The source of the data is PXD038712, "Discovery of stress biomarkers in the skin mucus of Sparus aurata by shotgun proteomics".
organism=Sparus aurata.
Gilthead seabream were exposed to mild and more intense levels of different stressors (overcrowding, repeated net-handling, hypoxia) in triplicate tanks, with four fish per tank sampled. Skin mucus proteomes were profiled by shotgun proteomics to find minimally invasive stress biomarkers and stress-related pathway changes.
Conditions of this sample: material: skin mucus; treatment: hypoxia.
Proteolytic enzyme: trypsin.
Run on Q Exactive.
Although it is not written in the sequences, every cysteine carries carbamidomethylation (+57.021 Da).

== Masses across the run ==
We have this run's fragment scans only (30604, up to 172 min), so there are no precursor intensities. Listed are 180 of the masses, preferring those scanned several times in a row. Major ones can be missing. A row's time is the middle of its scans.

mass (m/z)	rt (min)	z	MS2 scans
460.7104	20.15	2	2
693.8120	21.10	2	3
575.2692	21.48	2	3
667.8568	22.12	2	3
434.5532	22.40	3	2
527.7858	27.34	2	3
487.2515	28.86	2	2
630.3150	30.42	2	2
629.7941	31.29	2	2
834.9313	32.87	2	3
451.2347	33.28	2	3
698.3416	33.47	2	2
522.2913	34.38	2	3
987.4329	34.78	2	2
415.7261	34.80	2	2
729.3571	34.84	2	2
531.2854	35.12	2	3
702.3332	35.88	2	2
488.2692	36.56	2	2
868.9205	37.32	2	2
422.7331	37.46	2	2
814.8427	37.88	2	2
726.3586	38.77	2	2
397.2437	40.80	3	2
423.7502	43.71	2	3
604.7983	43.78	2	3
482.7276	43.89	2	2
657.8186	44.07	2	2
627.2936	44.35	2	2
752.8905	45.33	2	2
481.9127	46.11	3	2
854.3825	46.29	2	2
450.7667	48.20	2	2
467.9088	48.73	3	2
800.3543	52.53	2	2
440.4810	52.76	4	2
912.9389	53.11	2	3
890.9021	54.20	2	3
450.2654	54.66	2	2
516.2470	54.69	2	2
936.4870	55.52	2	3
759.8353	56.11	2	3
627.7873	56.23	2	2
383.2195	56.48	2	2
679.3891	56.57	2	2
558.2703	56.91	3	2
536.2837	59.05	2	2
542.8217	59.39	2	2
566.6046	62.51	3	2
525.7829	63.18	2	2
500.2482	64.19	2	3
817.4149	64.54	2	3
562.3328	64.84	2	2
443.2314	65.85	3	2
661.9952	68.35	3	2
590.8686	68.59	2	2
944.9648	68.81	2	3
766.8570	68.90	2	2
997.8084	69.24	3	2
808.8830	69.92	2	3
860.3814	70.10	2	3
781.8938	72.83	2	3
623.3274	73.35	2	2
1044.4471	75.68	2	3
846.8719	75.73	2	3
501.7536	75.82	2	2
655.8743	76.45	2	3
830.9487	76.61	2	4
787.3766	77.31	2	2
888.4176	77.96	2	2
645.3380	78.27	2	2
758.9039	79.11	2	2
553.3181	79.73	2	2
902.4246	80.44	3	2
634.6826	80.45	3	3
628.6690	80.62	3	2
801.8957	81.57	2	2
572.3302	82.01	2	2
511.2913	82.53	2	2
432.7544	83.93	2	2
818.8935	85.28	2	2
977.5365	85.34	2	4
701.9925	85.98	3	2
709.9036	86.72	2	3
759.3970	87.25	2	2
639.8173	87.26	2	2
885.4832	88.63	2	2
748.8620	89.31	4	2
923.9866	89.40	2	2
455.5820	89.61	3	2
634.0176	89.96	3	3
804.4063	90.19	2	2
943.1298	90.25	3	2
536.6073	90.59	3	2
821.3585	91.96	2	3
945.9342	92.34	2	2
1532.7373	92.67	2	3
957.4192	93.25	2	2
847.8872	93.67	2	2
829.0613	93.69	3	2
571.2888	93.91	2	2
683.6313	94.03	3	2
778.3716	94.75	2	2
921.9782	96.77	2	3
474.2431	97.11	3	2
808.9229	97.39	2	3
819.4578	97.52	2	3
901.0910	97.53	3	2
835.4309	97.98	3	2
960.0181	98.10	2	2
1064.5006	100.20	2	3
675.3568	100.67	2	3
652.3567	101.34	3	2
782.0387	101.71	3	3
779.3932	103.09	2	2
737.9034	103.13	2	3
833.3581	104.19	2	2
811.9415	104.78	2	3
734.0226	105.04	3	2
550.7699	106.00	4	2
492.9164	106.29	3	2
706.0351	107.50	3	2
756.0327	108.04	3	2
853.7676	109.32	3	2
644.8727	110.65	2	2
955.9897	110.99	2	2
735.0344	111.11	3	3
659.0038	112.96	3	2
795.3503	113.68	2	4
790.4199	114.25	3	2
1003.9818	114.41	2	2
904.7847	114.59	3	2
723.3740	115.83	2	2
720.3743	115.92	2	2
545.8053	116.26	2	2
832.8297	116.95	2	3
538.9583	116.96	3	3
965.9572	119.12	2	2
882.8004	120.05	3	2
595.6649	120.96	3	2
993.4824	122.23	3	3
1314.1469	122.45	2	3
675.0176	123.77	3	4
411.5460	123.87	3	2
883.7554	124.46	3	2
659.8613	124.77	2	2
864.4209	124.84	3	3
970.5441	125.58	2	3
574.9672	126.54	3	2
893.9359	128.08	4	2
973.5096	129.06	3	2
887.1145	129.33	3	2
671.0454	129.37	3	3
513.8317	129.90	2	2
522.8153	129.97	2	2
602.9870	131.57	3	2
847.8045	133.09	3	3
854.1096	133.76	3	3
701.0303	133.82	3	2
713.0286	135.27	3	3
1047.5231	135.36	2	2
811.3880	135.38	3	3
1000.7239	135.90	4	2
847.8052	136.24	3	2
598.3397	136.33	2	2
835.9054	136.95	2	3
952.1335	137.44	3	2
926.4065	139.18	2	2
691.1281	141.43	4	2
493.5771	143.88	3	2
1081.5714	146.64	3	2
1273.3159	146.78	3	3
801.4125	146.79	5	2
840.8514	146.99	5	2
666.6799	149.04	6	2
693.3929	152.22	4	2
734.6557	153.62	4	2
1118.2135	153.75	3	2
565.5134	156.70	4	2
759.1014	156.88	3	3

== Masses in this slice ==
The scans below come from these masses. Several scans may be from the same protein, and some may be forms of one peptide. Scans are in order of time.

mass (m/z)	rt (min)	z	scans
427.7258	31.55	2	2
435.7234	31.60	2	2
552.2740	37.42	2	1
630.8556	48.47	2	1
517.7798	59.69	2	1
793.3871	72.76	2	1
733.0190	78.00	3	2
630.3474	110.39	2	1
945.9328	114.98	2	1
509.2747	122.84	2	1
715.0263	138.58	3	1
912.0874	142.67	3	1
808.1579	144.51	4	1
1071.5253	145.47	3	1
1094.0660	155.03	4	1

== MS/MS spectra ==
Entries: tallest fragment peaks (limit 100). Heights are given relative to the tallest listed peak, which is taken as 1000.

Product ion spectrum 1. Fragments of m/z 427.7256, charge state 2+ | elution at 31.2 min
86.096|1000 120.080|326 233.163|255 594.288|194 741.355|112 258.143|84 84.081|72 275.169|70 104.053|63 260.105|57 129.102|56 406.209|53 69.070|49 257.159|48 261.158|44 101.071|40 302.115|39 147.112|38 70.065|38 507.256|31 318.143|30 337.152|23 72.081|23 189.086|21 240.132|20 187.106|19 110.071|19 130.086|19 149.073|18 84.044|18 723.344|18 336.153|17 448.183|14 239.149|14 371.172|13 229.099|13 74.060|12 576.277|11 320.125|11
Identified fragments: 74.060 = immonium T; 84.044 = immonium Q-17; 84.081 = immonium K-17; 86.096 = immonium L/I; 101.071 = immonium Q; 104.053 = immonium M; 120.080 = immonium F; 129.102 = y1-18; 130.086 = y1-17; 147.112 = y1; 189.086 = internal ST; 233.163 = a2; 257.159 = y2-18; 258.143 = y2-17; 260.105 = internal MQ; 261.158 = b2; 275.169 = y2; 302.115 = internal STM-18; 318.143 = internal FST-18; 320.125 = internal STM; 336.153 = internal FST; 406.209 = y3; 448.183 = internal STMQ; 507.256 = y4; 576.277 = y5-18; 594.288 = y5; 723.344 = y6-18; 741.355 = y6
Sequence: IFSTMQK
How sure: secure

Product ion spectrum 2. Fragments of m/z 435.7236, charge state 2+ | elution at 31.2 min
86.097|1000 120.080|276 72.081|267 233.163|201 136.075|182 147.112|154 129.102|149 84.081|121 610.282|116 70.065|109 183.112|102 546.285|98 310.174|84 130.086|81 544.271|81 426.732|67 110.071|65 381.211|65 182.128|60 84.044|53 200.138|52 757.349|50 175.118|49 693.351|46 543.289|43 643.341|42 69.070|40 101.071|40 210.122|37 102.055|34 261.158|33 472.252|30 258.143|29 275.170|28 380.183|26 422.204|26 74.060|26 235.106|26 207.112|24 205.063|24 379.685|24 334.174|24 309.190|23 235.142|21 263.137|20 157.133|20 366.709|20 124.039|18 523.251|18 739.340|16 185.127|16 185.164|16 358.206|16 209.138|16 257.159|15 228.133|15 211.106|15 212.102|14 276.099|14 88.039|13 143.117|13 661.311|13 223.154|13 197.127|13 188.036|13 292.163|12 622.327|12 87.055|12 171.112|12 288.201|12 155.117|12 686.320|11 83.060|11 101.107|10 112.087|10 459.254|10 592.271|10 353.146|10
Compared with scan 1, the neutral mass is about 16.00 Da heavier. Recurring here: that scan's b2, y1 and y2. Shifted by that mass: scan 1's y3 to 422.204, y4 to 523.251, y5 to 610.282, y6 to 757.349.
Identified fragments: 74.060 = immonium T; 84.044 = immonium Q-17; 84.081 = immonium K-17; 86.097 = immonium L/I; 101.071 = immonium Q; 101.107 = immonium K; 120.080 = immonium F; 129.102 = y1-18; 130.086 = y1-17; 147.112 = y1; 207.112 = internal FS-28; 233.163 = a2; 235.106 = internal FS; 257.159 = y2-18; 258.143 = y2-17; 261.158 = b2; 275.170 = y2; 276.099 = internal M[Oxidation]Q; 358.206 = y3-64; 422.204 = y3; 459.254 = y4-64; 523.251 = y4; 546.285 = y5-64; 592.271 = y5-18; 610.282 = y5; 693.351 = y6-64; 739.340 = y6-18; 757.349 = y6
Sequence: IFSTM[Oxidation]QK
How sure: secure

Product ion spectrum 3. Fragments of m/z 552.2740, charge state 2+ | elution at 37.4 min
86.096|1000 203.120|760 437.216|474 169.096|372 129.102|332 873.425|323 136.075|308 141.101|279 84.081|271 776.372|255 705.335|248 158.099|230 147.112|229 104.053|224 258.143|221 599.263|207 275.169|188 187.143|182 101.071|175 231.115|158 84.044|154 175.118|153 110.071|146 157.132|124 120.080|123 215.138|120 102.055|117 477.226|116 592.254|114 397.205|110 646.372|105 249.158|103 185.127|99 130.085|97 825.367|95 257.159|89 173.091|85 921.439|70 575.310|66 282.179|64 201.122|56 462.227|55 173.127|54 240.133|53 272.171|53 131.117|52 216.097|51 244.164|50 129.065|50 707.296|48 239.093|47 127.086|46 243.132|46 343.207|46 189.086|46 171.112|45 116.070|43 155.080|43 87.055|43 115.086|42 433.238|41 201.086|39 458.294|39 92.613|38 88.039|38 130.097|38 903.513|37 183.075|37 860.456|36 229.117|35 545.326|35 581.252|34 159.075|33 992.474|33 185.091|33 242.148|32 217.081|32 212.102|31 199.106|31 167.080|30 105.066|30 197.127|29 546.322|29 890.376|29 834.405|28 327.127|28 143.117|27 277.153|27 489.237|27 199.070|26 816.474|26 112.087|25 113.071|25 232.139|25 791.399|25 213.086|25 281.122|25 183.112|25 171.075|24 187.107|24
Identified fragments: 84.044 = immonium Q-17; 84.081 = immonium K-17; 86.096 = immonium L/I; 88.039 = immonium D; 101.071 = immonium Q; 104.053 = immonium M; 129.102 = y1-18; 130.085 = y1-17; 141.101 = internal PA-28; 147.112 = y1; 157.132 = internal AL-28; 169.096 = internal PA; 185.127 = internal AL; 197.127 = internal VP; 201.122 = internal LD-28; 203.120 = a2; 229.117 = internal LD; 231.115 = b2; 257.159 = y2-18; 258.143 = y2-17; 275.169 = y2; 282.179 = internal PAL; 397.205 = internal PALD; 437.216 = y8^2+; 477.226 = y4; 592.254 = y5; 599.263 = internal PALDSD; 705.335 = y6; 776.372 = y7; 873.425 = y8
Sequence: MVPALDSDQK
How sure: secure

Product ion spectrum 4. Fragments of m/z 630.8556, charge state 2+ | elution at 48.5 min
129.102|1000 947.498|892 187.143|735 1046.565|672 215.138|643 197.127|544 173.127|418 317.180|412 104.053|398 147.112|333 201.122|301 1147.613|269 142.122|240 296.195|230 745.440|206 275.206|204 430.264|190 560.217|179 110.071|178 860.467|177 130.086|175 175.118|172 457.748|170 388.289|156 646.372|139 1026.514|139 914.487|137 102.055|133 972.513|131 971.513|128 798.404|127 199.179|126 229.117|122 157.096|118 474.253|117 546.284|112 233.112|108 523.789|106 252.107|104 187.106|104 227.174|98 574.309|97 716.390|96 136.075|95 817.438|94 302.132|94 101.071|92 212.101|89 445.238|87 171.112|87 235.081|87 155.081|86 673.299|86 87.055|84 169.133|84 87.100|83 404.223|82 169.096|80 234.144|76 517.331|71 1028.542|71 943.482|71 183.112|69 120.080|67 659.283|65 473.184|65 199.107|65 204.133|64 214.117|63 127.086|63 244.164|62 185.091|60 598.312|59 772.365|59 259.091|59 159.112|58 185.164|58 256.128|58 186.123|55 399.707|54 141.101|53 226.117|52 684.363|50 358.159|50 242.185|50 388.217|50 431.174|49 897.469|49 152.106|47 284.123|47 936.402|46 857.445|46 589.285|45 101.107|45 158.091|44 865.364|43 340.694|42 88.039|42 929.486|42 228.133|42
Identified fragments: 88.039 = immonium D; 101.107 = immonium K; 102.055 = immonium E; 129.102 = y1-18; 130.086 = y1-17; 147.112 = y1; 187.143 = a2; 197.127 = b2-18; 215.138 = b2; 275.206 = y2; 284.123 = internal VSD-18; 296.195 = b3-18; 302.132 = internal VSD; 358.159 = internal VEE; 388.289 = y3; 431.174 = internal SDVE; 473.184 = internal DVEE; 474.253 = y8^2+; 517.331 = y4; 523.789 = y9^2+; 574.309 = y10^2+; 646.372 = y5; 745.440 = y6; 860.467 = y7; 929.486 = y8-18; 947.498 = y8; 1046.565 = y9; 1147.613 = y10
Sequence: ITVSDVEEIKK
How sure: secure

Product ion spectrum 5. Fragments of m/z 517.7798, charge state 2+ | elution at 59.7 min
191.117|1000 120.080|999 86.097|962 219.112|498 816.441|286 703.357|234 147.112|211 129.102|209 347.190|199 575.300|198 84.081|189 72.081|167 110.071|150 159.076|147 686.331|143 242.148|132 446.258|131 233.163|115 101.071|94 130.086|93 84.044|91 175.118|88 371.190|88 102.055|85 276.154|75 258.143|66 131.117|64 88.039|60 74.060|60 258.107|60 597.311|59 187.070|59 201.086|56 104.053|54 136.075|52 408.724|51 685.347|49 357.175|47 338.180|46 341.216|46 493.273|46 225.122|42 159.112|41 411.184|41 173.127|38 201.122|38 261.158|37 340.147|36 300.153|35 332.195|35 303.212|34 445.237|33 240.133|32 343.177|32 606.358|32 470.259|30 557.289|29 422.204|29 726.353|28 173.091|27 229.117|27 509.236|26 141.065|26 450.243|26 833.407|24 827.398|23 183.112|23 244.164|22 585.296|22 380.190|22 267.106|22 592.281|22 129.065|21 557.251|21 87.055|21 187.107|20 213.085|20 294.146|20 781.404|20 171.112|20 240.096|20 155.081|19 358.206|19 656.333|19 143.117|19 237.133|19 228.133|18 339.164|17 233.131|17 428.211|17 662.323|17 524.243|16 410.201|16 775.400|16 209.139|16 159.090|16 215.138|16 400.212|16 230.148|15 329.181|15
Identified fragments: 72.081 = immonium V; 84.044 = immonium E-18; 84.081 = immonium K-17; 86.097 = immonium L/I; 101.071 = immonium Q; 102.055 = immonium E; 120.080 = immonium F; 129.102 = y1-18; 130.086 = y1-17; 143.117 = internal VA-28; 147.112 = y1; 171.112 = internal VA; 173.091 = internal AE-28; 191.117 = a2; 201.086 = internal AE; 201.122 = internal EV-28; 219.112 = b2; 229.117 = internal EV; 233.163 = internal FL-28; 240.096 = internal QE-18; 242.148 = internal LQ; 258.107 = internal QE; 258.143 = y2-18; 261.158 = internal FL; 276.154 = y2; 300.153 = internal EVA; 329.181 = y3-18; 332.195 = b3; 339.164 = internal QEV-18; 343.177 = y6-18^2+; 347.190 = y3; 357.175 = internal QEV; 371.190 = internal LQE; 400.212 = y7-17^2+; 408.724 = y7^2+; 428.211 = internal QEVA; 446.258 = y4; 470.259 = internal LQEV; 557.289 = y5-18; 575.300 = y5; 685.347 = y6-18; 686.331 = y6-17; 703.357 = y6; 816.441 = y7
Sequence: AFLQEVAEK
How sure: secure
Another precursor seems to contribute: KAEAGAGAATEFQFR (3+, m/z 518.60): 175.118 = y1; 450.243 = y3; 585.296 = b7; 597.311 = y4; 656.333 = b8; 726.353 = y5; 827.398 = y6

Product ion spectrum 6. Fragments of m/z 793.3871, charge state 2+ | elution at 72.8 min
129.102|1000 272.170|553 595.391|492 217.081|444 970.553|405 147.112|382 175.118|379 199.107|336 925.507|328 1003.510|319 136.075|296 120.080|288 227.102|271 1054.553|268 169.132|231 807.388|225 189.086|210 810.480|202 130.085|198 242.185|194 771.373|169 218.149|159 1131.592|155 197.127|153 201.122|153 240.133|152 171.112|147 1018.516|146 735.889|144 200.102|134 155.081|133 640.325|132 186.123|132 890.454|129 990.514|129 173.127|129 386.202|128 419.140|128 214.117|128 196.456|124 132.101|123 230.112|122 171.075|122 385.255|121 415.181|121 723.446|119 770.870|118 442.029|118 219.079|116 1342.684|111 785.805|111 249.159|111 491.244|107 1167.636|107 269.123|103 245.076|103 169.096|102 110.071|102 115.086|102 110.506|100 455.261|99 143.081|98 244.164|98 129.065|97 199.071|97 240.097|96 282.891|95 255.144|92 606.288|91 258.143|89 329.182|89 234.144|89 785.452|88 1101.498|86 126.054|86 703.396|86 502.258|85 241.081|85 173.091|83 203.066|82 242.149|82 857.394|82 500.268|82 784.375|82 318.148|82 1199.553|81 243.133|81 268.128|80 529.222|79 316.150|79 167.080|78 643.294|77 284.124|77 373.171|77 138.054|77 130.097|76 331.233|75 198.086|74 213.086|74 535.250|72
Identified fragments: 175.118 = y1; 189.086 = a2; 199.071 = b2-18; 217.081 = b2; 255.144 = y2-17; 272.170 = y2; 316.150 = internal SDL; 385.255 = y3; 419.140 = b4; 595.391 = y5; 723.446 = y6; 784.375 = prec-18^2+; 810.480 = y7; 925.507 = y8; 1054.553 = y9; 1167.636 = y10
Sequence: SESDLEDSQPIIPR
How sure: secure

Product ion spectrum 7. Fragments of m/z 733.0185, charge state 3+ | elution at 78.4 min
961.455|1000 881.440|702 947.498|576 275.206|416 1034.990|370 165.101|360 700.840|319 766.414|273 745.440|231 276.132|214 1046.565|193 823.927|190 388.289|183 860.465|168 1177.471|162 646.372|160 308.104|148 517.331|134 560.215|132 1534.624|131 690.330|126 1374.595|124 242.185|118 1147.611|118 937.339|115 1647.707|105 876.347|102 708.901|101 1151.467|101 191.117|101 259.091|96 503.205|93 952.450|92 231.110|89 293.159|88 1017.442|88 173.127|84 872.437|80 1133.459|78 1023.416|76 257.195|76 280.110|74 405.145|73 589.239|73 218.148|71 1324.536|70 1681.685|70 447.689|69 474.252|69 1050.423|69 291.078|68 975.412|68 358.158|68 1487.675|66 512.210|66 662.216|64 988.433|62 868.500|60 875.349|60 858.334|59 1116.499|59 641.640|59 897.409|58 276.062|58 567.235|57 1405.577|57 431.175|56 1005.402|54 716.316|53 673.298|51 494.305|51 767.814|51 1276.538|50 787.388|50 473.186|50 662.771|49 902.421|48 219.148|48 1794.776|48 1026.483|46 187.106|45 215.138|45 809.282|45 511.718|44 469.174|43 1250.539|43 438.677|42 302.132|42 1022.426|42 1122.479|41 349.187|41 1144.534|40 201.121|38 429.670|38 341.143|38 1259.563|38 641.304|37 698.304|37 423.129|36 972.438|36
Compared with scan 4, the neutral mass is about 936.34 Da heavier. The peaks in common include that scan's y4, y5, y6, y7, y8, y8^2+, y9 and y10. Shifted by that mass: that scan's b2 to 1151.467 (b10 here).
Identified fragments: 173.127 = internal TV-28; 187.106 = internal VS; 201.121 = internal TV; 215.138 = internal IT; 242.185 = internal IK; 257.195 = y2-18; 259.091 = internal EE; 275.206 = y2; 276.062 = internal CD; 276.132 = b3; 280.110 = internal FC-28; 302.132 = internal VSD; 308.104 = internal FC; 358.158 = internal VEE; 388.289 = y3; 423.129 = internal FCD; 431.175 = internal SDVE; 469.174 = b8^2+; 473.186 = internal DVEE; 474.252 = y8^2+; 517.331 = y4; 567.235 = b10-18^2+; 641.304 = y16^3+; 641.640 = y16^3+ iso1; 646.372 = y5; 690.330 = y17^3+; 708.901 = y12^2+; 745.440 = y6; 766.414 = y13^2+; 823.927 = y14^2+; 860.465 = y7; 872.437 = y15-18^2+; 881.440 = y15^2+; 937.339 = b8; 947.498 = y8; 952.450 = y16-18^2+; 961.455 = y16^2+; 1022.426 = a9; 1026.483 = y17-17^2+; 1034.990 = y17^2+; 1046.565 = y9; 1050.423 = b9; 1133.459 = b10-18; 1147.611 = y10; 1151.467 = b10; 1250.539 = b11; 1534.624 = b14-17
Sequence: GAFCDDDRITVSDVEEIKK
How sure: secure

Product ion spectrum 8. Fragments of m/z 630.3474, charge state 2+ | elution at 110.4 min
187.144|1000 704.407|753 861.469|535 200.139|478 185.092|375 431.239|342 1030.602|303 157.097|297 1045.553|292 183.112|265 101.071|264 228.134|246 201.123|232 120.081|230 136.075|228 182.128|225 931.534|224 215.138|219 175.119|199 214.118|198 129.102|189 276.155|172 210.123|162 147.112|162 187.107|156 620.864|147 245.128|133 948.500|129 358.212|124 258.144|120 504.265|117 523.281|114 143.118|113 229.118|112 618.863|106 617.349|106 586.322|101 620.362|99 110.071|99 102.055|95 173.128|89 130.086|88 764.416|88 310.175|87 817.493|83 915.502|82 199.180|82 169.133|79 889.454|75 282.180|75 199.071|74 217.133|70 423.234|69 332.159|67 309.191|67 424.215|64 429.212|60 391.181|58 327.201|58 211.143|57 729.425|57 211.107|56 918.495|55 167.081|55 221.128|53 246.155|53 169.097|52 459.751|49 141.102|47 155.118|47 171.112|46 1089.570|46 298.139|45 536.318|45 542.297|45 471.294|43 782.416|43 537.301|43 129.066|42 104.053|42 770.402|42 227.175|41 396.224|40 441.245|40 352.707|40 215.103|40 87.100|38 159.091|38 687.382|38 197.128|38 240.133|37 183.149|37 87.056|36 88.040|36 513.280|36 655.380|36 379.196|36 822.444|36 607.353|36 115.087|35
Identified fragments: 88.040 = immonium D; 102.055 = immonium E; 120.081 = immonium F; 129.102 = y1-18; 130.086 = y1-17; 147.112 = y1; 187.144 = a2; 197.128 = b2-18; 215.138 = b2; 258.144 = y2-18; 276.155 = y2; 332.159 = internal SPF; 358.212 = internal PFI; 391.181 = y3; 429.212 = internal PSPF; 431.239 = y7^2+; 471.294 = internal PFIL; 504.265 = y4; 523.281 = y9^2+; 542.297 = internal PSPFI; 586.322 = internal PFILD; 617.349 = y5; 655.380 = internal PSPFIL; 764.416 = y6; 861.469 = y7; 948.500 = y8; 1045.553 = y9
Sequence: TLPSPFILDEK
How sure: secure
Another precursor seems to contribute: QVVNIPSFVVR (2+, m/z 629.37): 175.119 = y1; 228.134 = b2; 327.201 = b3; 441.245 = b4; 607.353 = y5; 704.407 = y6; 817.493 = y7; 931.534 = y8; 1030.602 = y9

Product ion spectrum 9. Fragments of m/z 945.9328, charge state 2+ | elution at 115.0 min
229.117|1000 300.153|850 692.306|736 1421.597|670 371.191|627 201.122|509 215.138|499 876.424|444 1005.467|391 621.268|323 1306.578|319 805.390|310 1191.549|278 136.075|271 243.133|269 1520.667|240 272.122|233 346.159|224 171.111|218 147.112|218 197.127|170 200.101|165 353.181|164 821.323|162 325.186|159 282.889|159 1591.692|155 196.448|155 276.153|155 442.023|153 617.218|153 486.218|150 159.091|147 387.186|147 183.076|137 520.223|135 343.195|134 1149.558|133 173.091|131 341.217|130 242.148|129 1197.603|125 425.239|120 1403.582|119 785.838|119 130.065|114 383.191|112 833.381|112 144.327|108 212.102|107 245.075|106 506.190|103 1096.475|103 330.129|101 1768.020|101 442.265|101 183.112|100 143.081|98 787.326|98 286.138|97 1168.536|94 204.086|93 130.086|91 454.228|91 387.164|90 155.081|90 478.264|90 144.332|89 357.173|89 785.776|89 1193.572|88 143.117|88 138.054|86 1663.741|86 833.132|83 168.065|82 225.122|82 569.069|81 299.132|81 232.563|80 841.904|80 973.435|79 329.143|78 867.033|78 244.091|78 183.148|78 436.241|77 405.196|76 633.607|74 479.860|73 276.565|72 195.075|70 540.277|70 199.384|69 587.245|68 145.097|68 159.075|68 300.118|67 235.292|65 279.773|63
Identified fragments: 130.086 = y1-17; 143.081 = internal AA; 143.117 = internal AV-28; 145.097 = internal AT-28; 147.112 = y1; 155.081 = internal AT-18; 159.091 = immonium W; 171.111 = internal AV; 173.091 = internal AT; 201.122 = a2; 229.117 = b2; 242.148 = internal AAV; 245.075 = internal DE; 272.122 = internal EAA; 276.153 = y2; 286.138 = internal AVD; 300.153 = b3; 330.129 = internal VDD; 343.195 = a4; 353.181 = b4-18; 357.173 = internal AAVD; 371.191 = b4; 387.164 = internal WEA; 387.186 = y3-18; 405.196 = y3; 520.223 = y4; 621.268 = y5; 692.306 = y6; 805.390 = y7; 876.424 = y8; 1005.467 = y9; 1191.549 = y10; 1306.578 = y11; 1403.582 = y12-18; 1421.597 = y12; 1520.667 = y13; 1591.692 = y14
Sequence: VEAAVDDWEAIATDEEK
How sure: secure

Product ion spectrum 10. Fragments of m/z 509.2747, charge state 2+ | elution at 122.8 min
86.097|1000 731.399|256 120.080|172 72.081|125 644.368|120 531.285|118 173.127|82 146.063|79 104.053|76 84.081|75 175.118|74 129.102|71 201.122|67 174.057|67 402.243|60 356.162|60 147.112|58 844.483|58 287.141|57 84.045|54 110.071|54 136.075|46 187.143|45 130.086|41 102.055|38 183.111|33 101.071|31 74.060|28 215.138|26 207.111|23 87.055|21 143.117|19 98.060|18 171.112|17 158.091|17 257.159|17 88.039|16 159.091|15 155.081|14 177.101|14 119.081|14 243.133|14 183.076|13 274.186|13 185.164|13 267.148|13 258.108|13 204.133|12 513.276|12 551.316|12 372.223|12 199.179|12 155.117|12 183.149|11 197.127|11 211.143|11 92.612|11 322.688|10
Identified fragments: 72.081 = immonium V; 84.045 = immonium E-18; 86.097 = immonium L/I; 101.071 = immonium Q; 102.055 = immonium E; 104.053 = immonium M; 146.063 = a1; 158.091 = y1-17; 173.127 = internal LS-28; 174.057 = b1; 175.118 = y1; 183.111 = internal LS-18; 201.122 = internal LS; 215.138 = internal LE-28; 243.133 = internal LE; 257.159 = y2-17; 258.108 = internal EQ; 274.186 = y2; 287.141 = b2; 322.688 = y5^2+; 356.162 = b3-18; 402.243 = y3; 513.276 = y4-18; 531.285 = y4; 644.368 = y5; 731.399 = y6; 844.483 = y7
Sequence: [Acetyl]-MLSLEQVR
How sure: secure

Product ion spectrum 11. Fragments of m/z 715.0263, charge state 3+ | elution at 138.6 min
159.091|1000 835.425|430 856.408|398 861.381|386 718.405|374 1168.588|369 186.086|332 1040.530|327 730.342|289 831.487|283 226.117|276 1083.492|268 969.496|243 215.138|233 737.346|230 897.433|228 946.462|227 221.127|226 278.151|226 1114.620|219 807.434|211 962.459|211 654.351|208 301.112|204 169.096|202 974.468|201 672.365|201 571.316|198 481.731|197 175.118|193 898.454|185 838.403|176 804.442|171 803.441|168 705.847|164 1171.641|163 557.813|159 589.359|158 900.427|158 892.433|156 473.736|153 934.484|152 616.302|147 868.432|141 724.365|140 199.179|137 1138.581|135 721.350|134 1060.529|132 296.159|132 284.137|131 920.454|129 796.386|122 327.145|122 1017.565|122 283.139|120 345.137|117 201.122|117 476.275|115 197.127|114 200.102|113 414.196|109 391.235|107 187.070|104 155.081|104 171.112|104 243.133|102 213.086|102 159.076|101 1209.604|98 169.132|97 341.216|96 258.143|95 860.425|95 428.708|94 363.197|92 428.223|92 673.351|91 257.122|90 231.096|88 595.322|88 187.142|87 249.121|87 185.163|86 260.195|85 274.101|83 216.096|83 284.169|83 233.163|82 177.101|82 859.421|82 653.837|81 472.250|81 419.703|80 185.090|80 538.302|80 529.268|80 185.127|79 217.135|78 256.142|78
Identified fragments: none
Sequence: none found

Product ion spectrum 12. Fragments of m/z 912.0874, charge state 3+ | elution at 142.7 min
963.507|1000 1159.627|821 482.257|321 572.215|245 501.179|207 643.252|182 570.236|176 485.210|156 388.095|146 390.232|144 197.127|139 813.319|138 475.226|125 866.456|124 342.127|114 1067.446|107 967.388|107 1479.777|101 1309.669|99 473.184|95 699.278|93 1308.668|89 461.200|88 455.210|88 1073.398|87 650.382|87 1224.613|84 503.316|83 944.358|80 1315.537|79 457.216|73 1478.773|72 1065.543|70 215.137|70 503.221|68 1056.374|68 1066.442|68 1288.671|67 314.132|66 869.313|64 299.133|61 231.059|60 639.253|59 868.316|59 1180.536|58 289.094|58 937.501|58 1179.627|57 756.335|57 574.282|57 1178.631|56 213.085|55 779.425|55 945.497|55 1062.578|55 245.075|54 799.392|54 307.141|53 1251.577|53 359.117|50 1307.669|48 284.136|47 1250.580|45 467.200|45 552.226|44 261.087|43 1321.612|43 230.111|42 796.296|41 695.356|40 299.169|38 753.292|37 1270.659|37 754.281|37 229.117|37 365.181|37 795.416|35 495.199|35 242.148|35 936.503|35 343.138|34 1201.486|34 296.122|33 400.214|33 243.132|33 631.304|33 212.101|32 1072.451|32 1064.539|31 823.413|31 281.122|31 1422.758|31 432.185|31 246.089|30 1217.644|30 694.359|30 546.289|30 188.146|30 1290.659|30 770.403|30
Identified fragments: 212.101 = b3-18; 230.111 = b3; 296.122 = internal PSE-18; 299.133 = b4-18; 314.132 = internal PSE; 342.127 = internal PDE; 359.117 = internal DEN; 390.232 = y4; 432.185 = internal ASSW; 455.210 = internal PDEL; 461.200 = internal PSEF; 473.184 = internal DELD; 475.226 = a5; 482.257 = y9^2+; 485.210 = b5-18; 503.221 = b5; 503.316 = y5; 570.236 = internal PDELD; 574.282 = internal PSEFI; 631.304 = internal PSEFIG; 650.382 = y6; 699.278 = internal PDELDE; 779.425 = y7; 866.456 = y8; 945.497 = y9-18; 963.507 = y9; 1062.578 = y10; 1072.451 = b10; 1159.627 = y11; 1201.486 = b11; 1270.659 = y12-18; 1288.671 = y12; 1315.537 = b12
Sequence: AASSWPDELDENMEPVPSEFIGSVK
How sure: secure

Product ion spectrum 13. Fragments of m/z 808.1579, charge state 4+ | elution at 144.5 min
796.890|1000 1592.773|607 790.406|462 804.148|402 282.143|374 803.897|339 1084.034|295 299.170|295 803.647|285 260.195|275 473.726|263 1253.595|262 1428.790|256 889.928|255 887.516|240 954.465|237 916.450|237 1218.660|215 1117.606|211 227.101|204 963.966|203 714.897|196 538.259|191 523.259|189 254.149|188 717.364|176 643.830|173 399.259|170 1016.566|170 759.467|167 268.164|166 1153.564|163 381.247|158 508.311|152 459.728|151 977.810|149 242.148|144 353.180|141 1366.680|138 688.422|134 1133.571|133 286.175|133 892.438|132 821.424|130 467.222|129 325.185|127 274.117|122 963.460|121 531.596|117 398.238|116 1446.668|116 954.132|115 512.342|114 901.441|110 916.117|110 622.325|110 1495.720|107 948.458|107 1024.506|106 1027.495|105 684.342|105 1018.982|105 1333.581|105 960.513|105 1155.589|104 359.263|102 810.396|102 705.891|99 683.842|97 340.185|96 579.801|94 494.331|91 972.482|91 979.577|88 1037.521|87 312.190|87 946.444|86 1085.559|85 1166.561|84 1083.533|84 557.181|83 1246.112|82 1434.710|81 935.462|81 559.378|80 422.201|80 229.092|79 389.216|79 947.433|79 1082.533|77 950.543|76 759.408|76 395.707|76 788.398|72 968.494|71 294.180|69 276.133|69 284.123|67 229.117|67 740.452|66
Identified fragments: 227.101 = internal PE; 242.148 = internal LQ; 260.195 = y2; 276.133 = internal QF; 282.143 = b3-17; 299.170 = b3; 340.185 = internal PEL; 353.180 = b4-17; 389.216 = internal LQF; 467.222 = b5-17; 473.726 = b10-18^2+; 508.311 = y4; 523.259 = b11-18^2+; 531.596 = y13^3+; 538.259 = b6-17; 579.801 = b12-18^2+; 643.830 = b13-18^2+; 683.842 = y11^2+; 684.342 = y11^2+ iso1; 717.364 = b14-18^2+; 796.890 = y13^2+; 803.647 = prec-18^4+; 803.897 = prec-17^4+; 804.148 = prec-17^4+ iso1; 810.396 = b15-18^2+; 889.928 = y14^2+; 892.438 = y22^3+; 916.117 = y23^3+; 916.450 = y23^3+ iso1; 946.444 = b10-18; 947.433 = b10-17; 954.132 = y24^3+; 954.465 = y15-18^2+; 963.460 = y15^2+; 963.966 = y15^2+ iso1; 977.810 = y25^3+; 1018.982 = y16-17^2+; 1027.495 = y16^2+; 1037.521 = y8; 1084.034 = y17^2+; 1133.571 = y18^2+; 1166.561 = y9; 1253.595 = y10; 1366.680 = y11; 1434.710 = b14-17; 1495.720 = y12; 1592.773 = y13
Sequence: QGLANAGQSHVLQFWPELSEEERDTFLK
How sure: probable

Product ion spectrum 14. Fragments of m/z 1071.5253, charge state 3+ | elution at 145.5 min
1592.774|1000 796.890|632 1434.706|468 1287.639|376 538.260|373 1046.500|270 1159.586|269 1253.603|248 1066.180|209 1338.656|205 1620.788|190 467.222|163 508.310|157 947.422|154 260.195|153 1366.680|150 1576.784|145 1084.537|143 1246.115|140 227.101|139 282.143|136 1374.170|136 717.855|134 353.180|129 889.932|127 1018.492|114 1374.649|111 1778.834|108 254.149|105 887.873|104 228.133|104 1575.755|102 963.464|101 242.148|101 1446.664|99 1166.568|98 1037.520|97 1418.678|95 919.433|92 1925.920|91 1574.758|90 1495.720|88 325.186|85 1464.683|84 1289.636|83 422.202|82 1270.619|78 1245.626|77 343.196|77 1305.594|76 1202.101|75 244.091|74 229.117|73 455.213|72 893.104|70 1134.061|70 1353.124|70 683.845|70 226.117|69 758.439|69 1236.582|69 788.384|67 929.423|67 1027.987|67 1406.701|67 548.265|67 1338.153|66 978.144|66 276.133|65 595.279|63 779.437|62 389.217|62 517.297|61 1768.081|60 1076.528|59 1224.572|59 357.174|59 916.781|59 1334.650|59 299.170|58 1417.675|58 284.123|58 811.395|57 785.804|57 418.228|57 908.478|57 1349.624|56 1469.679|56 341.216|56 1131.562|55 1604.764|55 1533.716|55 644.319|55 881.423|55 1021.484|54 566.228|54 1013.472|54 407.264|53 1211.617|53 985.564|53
Relative to scan 13, this peptide measures about 17.05 Da lighter. Shared peaks include that scan's y10, y11, y11^2+, y12, y13, y13^2+, y14^2+ and y15^2+.
Identified fragments: 227.101 = internal PE; 242.148 = internal LQ; 254.149 = a3; 260.195 = y2; 276.133 = internal QF; 282.143 = b3; 299.170 = internal LAN; 325.186 = a4; 341.216 = internal VLQ; 353.180 = b4; 389.217 = internal LQF; 407.264 = y3; 467.222 = b5; 508.310 = y4; 538.260 = b6; 595.279 = b7; 644.319 = b13^2+; 683.845 = y11^2+; 717.855 = b14^2+; 779.437 = y6; 788.384 = y13-17^2+; 796.890 = y13^2+; 881.423 = y14-17^2+; 889.932 = y14^2+; 908.478 = y7; 919.433 = a10; 929.423 = b10-18; 947.422 = b10; 963.464 = y15^2+; 1018.492 = y16-18^2+; 1037.520 = y8; 1046.500 = b11; 1159.586 = b12; 1166.568 = y9; 1202.101 = y19^2+; 1236.582 = y10-17; 1245.626 = y20^2+; 1253.603 = y10; 1270.619 = b13-17; 1287.639 = b13; 1338.153 = y22^2+; 1338.656 = y22^2+ iso1; 1353.124 = b24^2+; 1366.680 = y11; 1417.675 = b14-17; 1418.678 = b14-17 iso1; 1434.706 = b14; 1495.720 = y12; 1533.716 = b27^2+; 1574.758 = y13-18; 1575.755 = y13-17; 1592.774 = y13; 1620.788 = b15; 1778.834 = y14; 1925.920 = y15
Sequence: [Gln->pyro-Glu]-QGLANAGQSHVLQFWPELSEEERDTFLK
How sure: secure

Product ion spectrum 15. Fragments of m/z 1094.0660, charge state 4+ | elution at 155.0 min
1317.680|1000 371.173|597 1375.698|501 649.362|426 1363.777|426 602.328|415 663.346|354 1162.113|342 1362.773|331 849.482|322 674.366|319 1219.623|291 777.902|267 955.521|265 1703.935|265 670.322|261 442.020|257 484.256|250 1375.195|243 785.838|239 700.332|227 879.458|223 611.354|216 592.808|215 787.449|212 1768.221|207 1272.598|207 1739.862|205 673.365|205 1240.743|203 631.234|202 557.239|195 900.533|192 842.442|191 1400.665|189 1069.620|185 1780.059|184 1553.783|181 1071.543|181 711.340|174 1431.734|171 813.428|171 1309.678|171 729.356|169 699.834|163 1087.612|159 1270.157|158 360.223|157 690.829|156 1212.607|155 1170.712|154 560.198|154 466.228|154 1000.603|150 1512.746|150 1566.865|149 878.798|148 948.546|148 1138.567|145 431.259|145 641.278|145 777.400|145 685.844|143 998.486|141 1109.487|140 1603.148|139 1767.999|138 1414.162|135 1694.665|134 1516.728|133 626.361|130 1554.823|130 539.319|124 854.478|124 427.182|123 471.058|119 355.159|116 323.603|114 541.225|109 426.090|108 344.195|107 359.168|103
Identified fragments: 344.195 = internal PFV; 360.223 = y3; 371.173 = internal PCI; 427.182 = internal DPVD; 431.259 = y4; 484.256 = internal PCIL; 557.239 = b5; 611.354 = internal PTWII; 649.362 = y6; 670.322 = b6; 690.829 = b12-18^2+; 699.834 = b12^2+; 700.332 = internal PCILTD; 813.428 = y23^3+; 849.482 = y8; 878.798 = y25^3+; 948.546 = y9; 1162.113 = y22^2+; 1212.607 = b11; 1219.623 = y23^2+; 1317.680 = y25^2+; 1362.773 = y13; 1363.777 = y13 iso1; 1375.195 = y26^2+; 1375.698 = y26^2+ iso1; 1431.734 = y27^2+; 1566.865 = y15; 1703.935 = y16; 1739.862 = b15
Sequence: GEPCILTDKPTWIIDPVDGTTNFVHGFPFVAVSIAFAVNK
How sure: probable

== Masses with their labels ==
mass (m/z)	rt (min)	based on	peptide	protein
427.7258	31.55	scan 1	IFSTMQK	Inositol-1-monophosphatase (A0A671WGG2)
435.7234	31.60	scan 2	IFSTM[Oxidation]QK	Inositol-1-monophosphatase (A0A671WGG2)
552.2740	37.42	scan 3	MVPALDSDQK	UAP1L1
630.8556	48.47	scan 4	ITVSDVEEIKK	Inositol-1-monophosphatase (A0A671WGG2)
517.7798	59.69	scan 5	AFLQEVAEK	UAP1L1
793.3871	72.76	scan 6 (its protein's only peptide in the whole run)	SESDLEDSQPIIPR	TOP2B (rests on one peptide)
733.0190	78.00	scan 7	GAFCDDDRITVSDVEEIKK	Inositol-1-monophosphatase (A0A671WGG2)
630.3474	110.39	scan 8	TLPSPFILDEK	UAP1L1
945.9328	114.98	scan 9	VEAAVDDWEAIATDEEK	eif5b
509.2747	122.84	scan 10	[Acetyl]-MLSLEQVR	UAP1L1
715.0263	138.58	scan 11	unknown	-
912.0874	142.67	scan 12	AASSWPDELDENMEPVPSEFIGSVK	UAP1L1
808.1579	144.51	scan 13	QGLANAGQSHVLQFWPELSEEERDTFLK	UAP1L1
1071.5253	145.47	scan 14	[Gln->pyro-Glu]-QGLANAGQSHVLQFWPELSEEERDTFLK	UAP1L1
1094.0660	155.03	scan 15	GEPCILTDKPTWIIDPVDGTTNFVHGFPFVAVSIAFAVNK	Inositol-1-monophosphatase (A0A671WGG2)

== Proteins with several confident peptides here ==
- Scans 1, 2, 4, 7 and 15: 4 peptides of Inositol-1-monophosphatase (LOC115570187, A0A671WGG2). These scans cover residues 79-118, 141-159 and 178-184 of its 284 residues.
- Scans 3, 5, 8, 10, 12, 13 and 14: 6 peptides of UDP-N-acetylglucosamine pyrophosphorylase 1, like 1 (UAP1L1, A0A671YFM0). These scans cover residues 1-36, 56-80, 198-207, 336-344 and 484-494 of its 502 residues.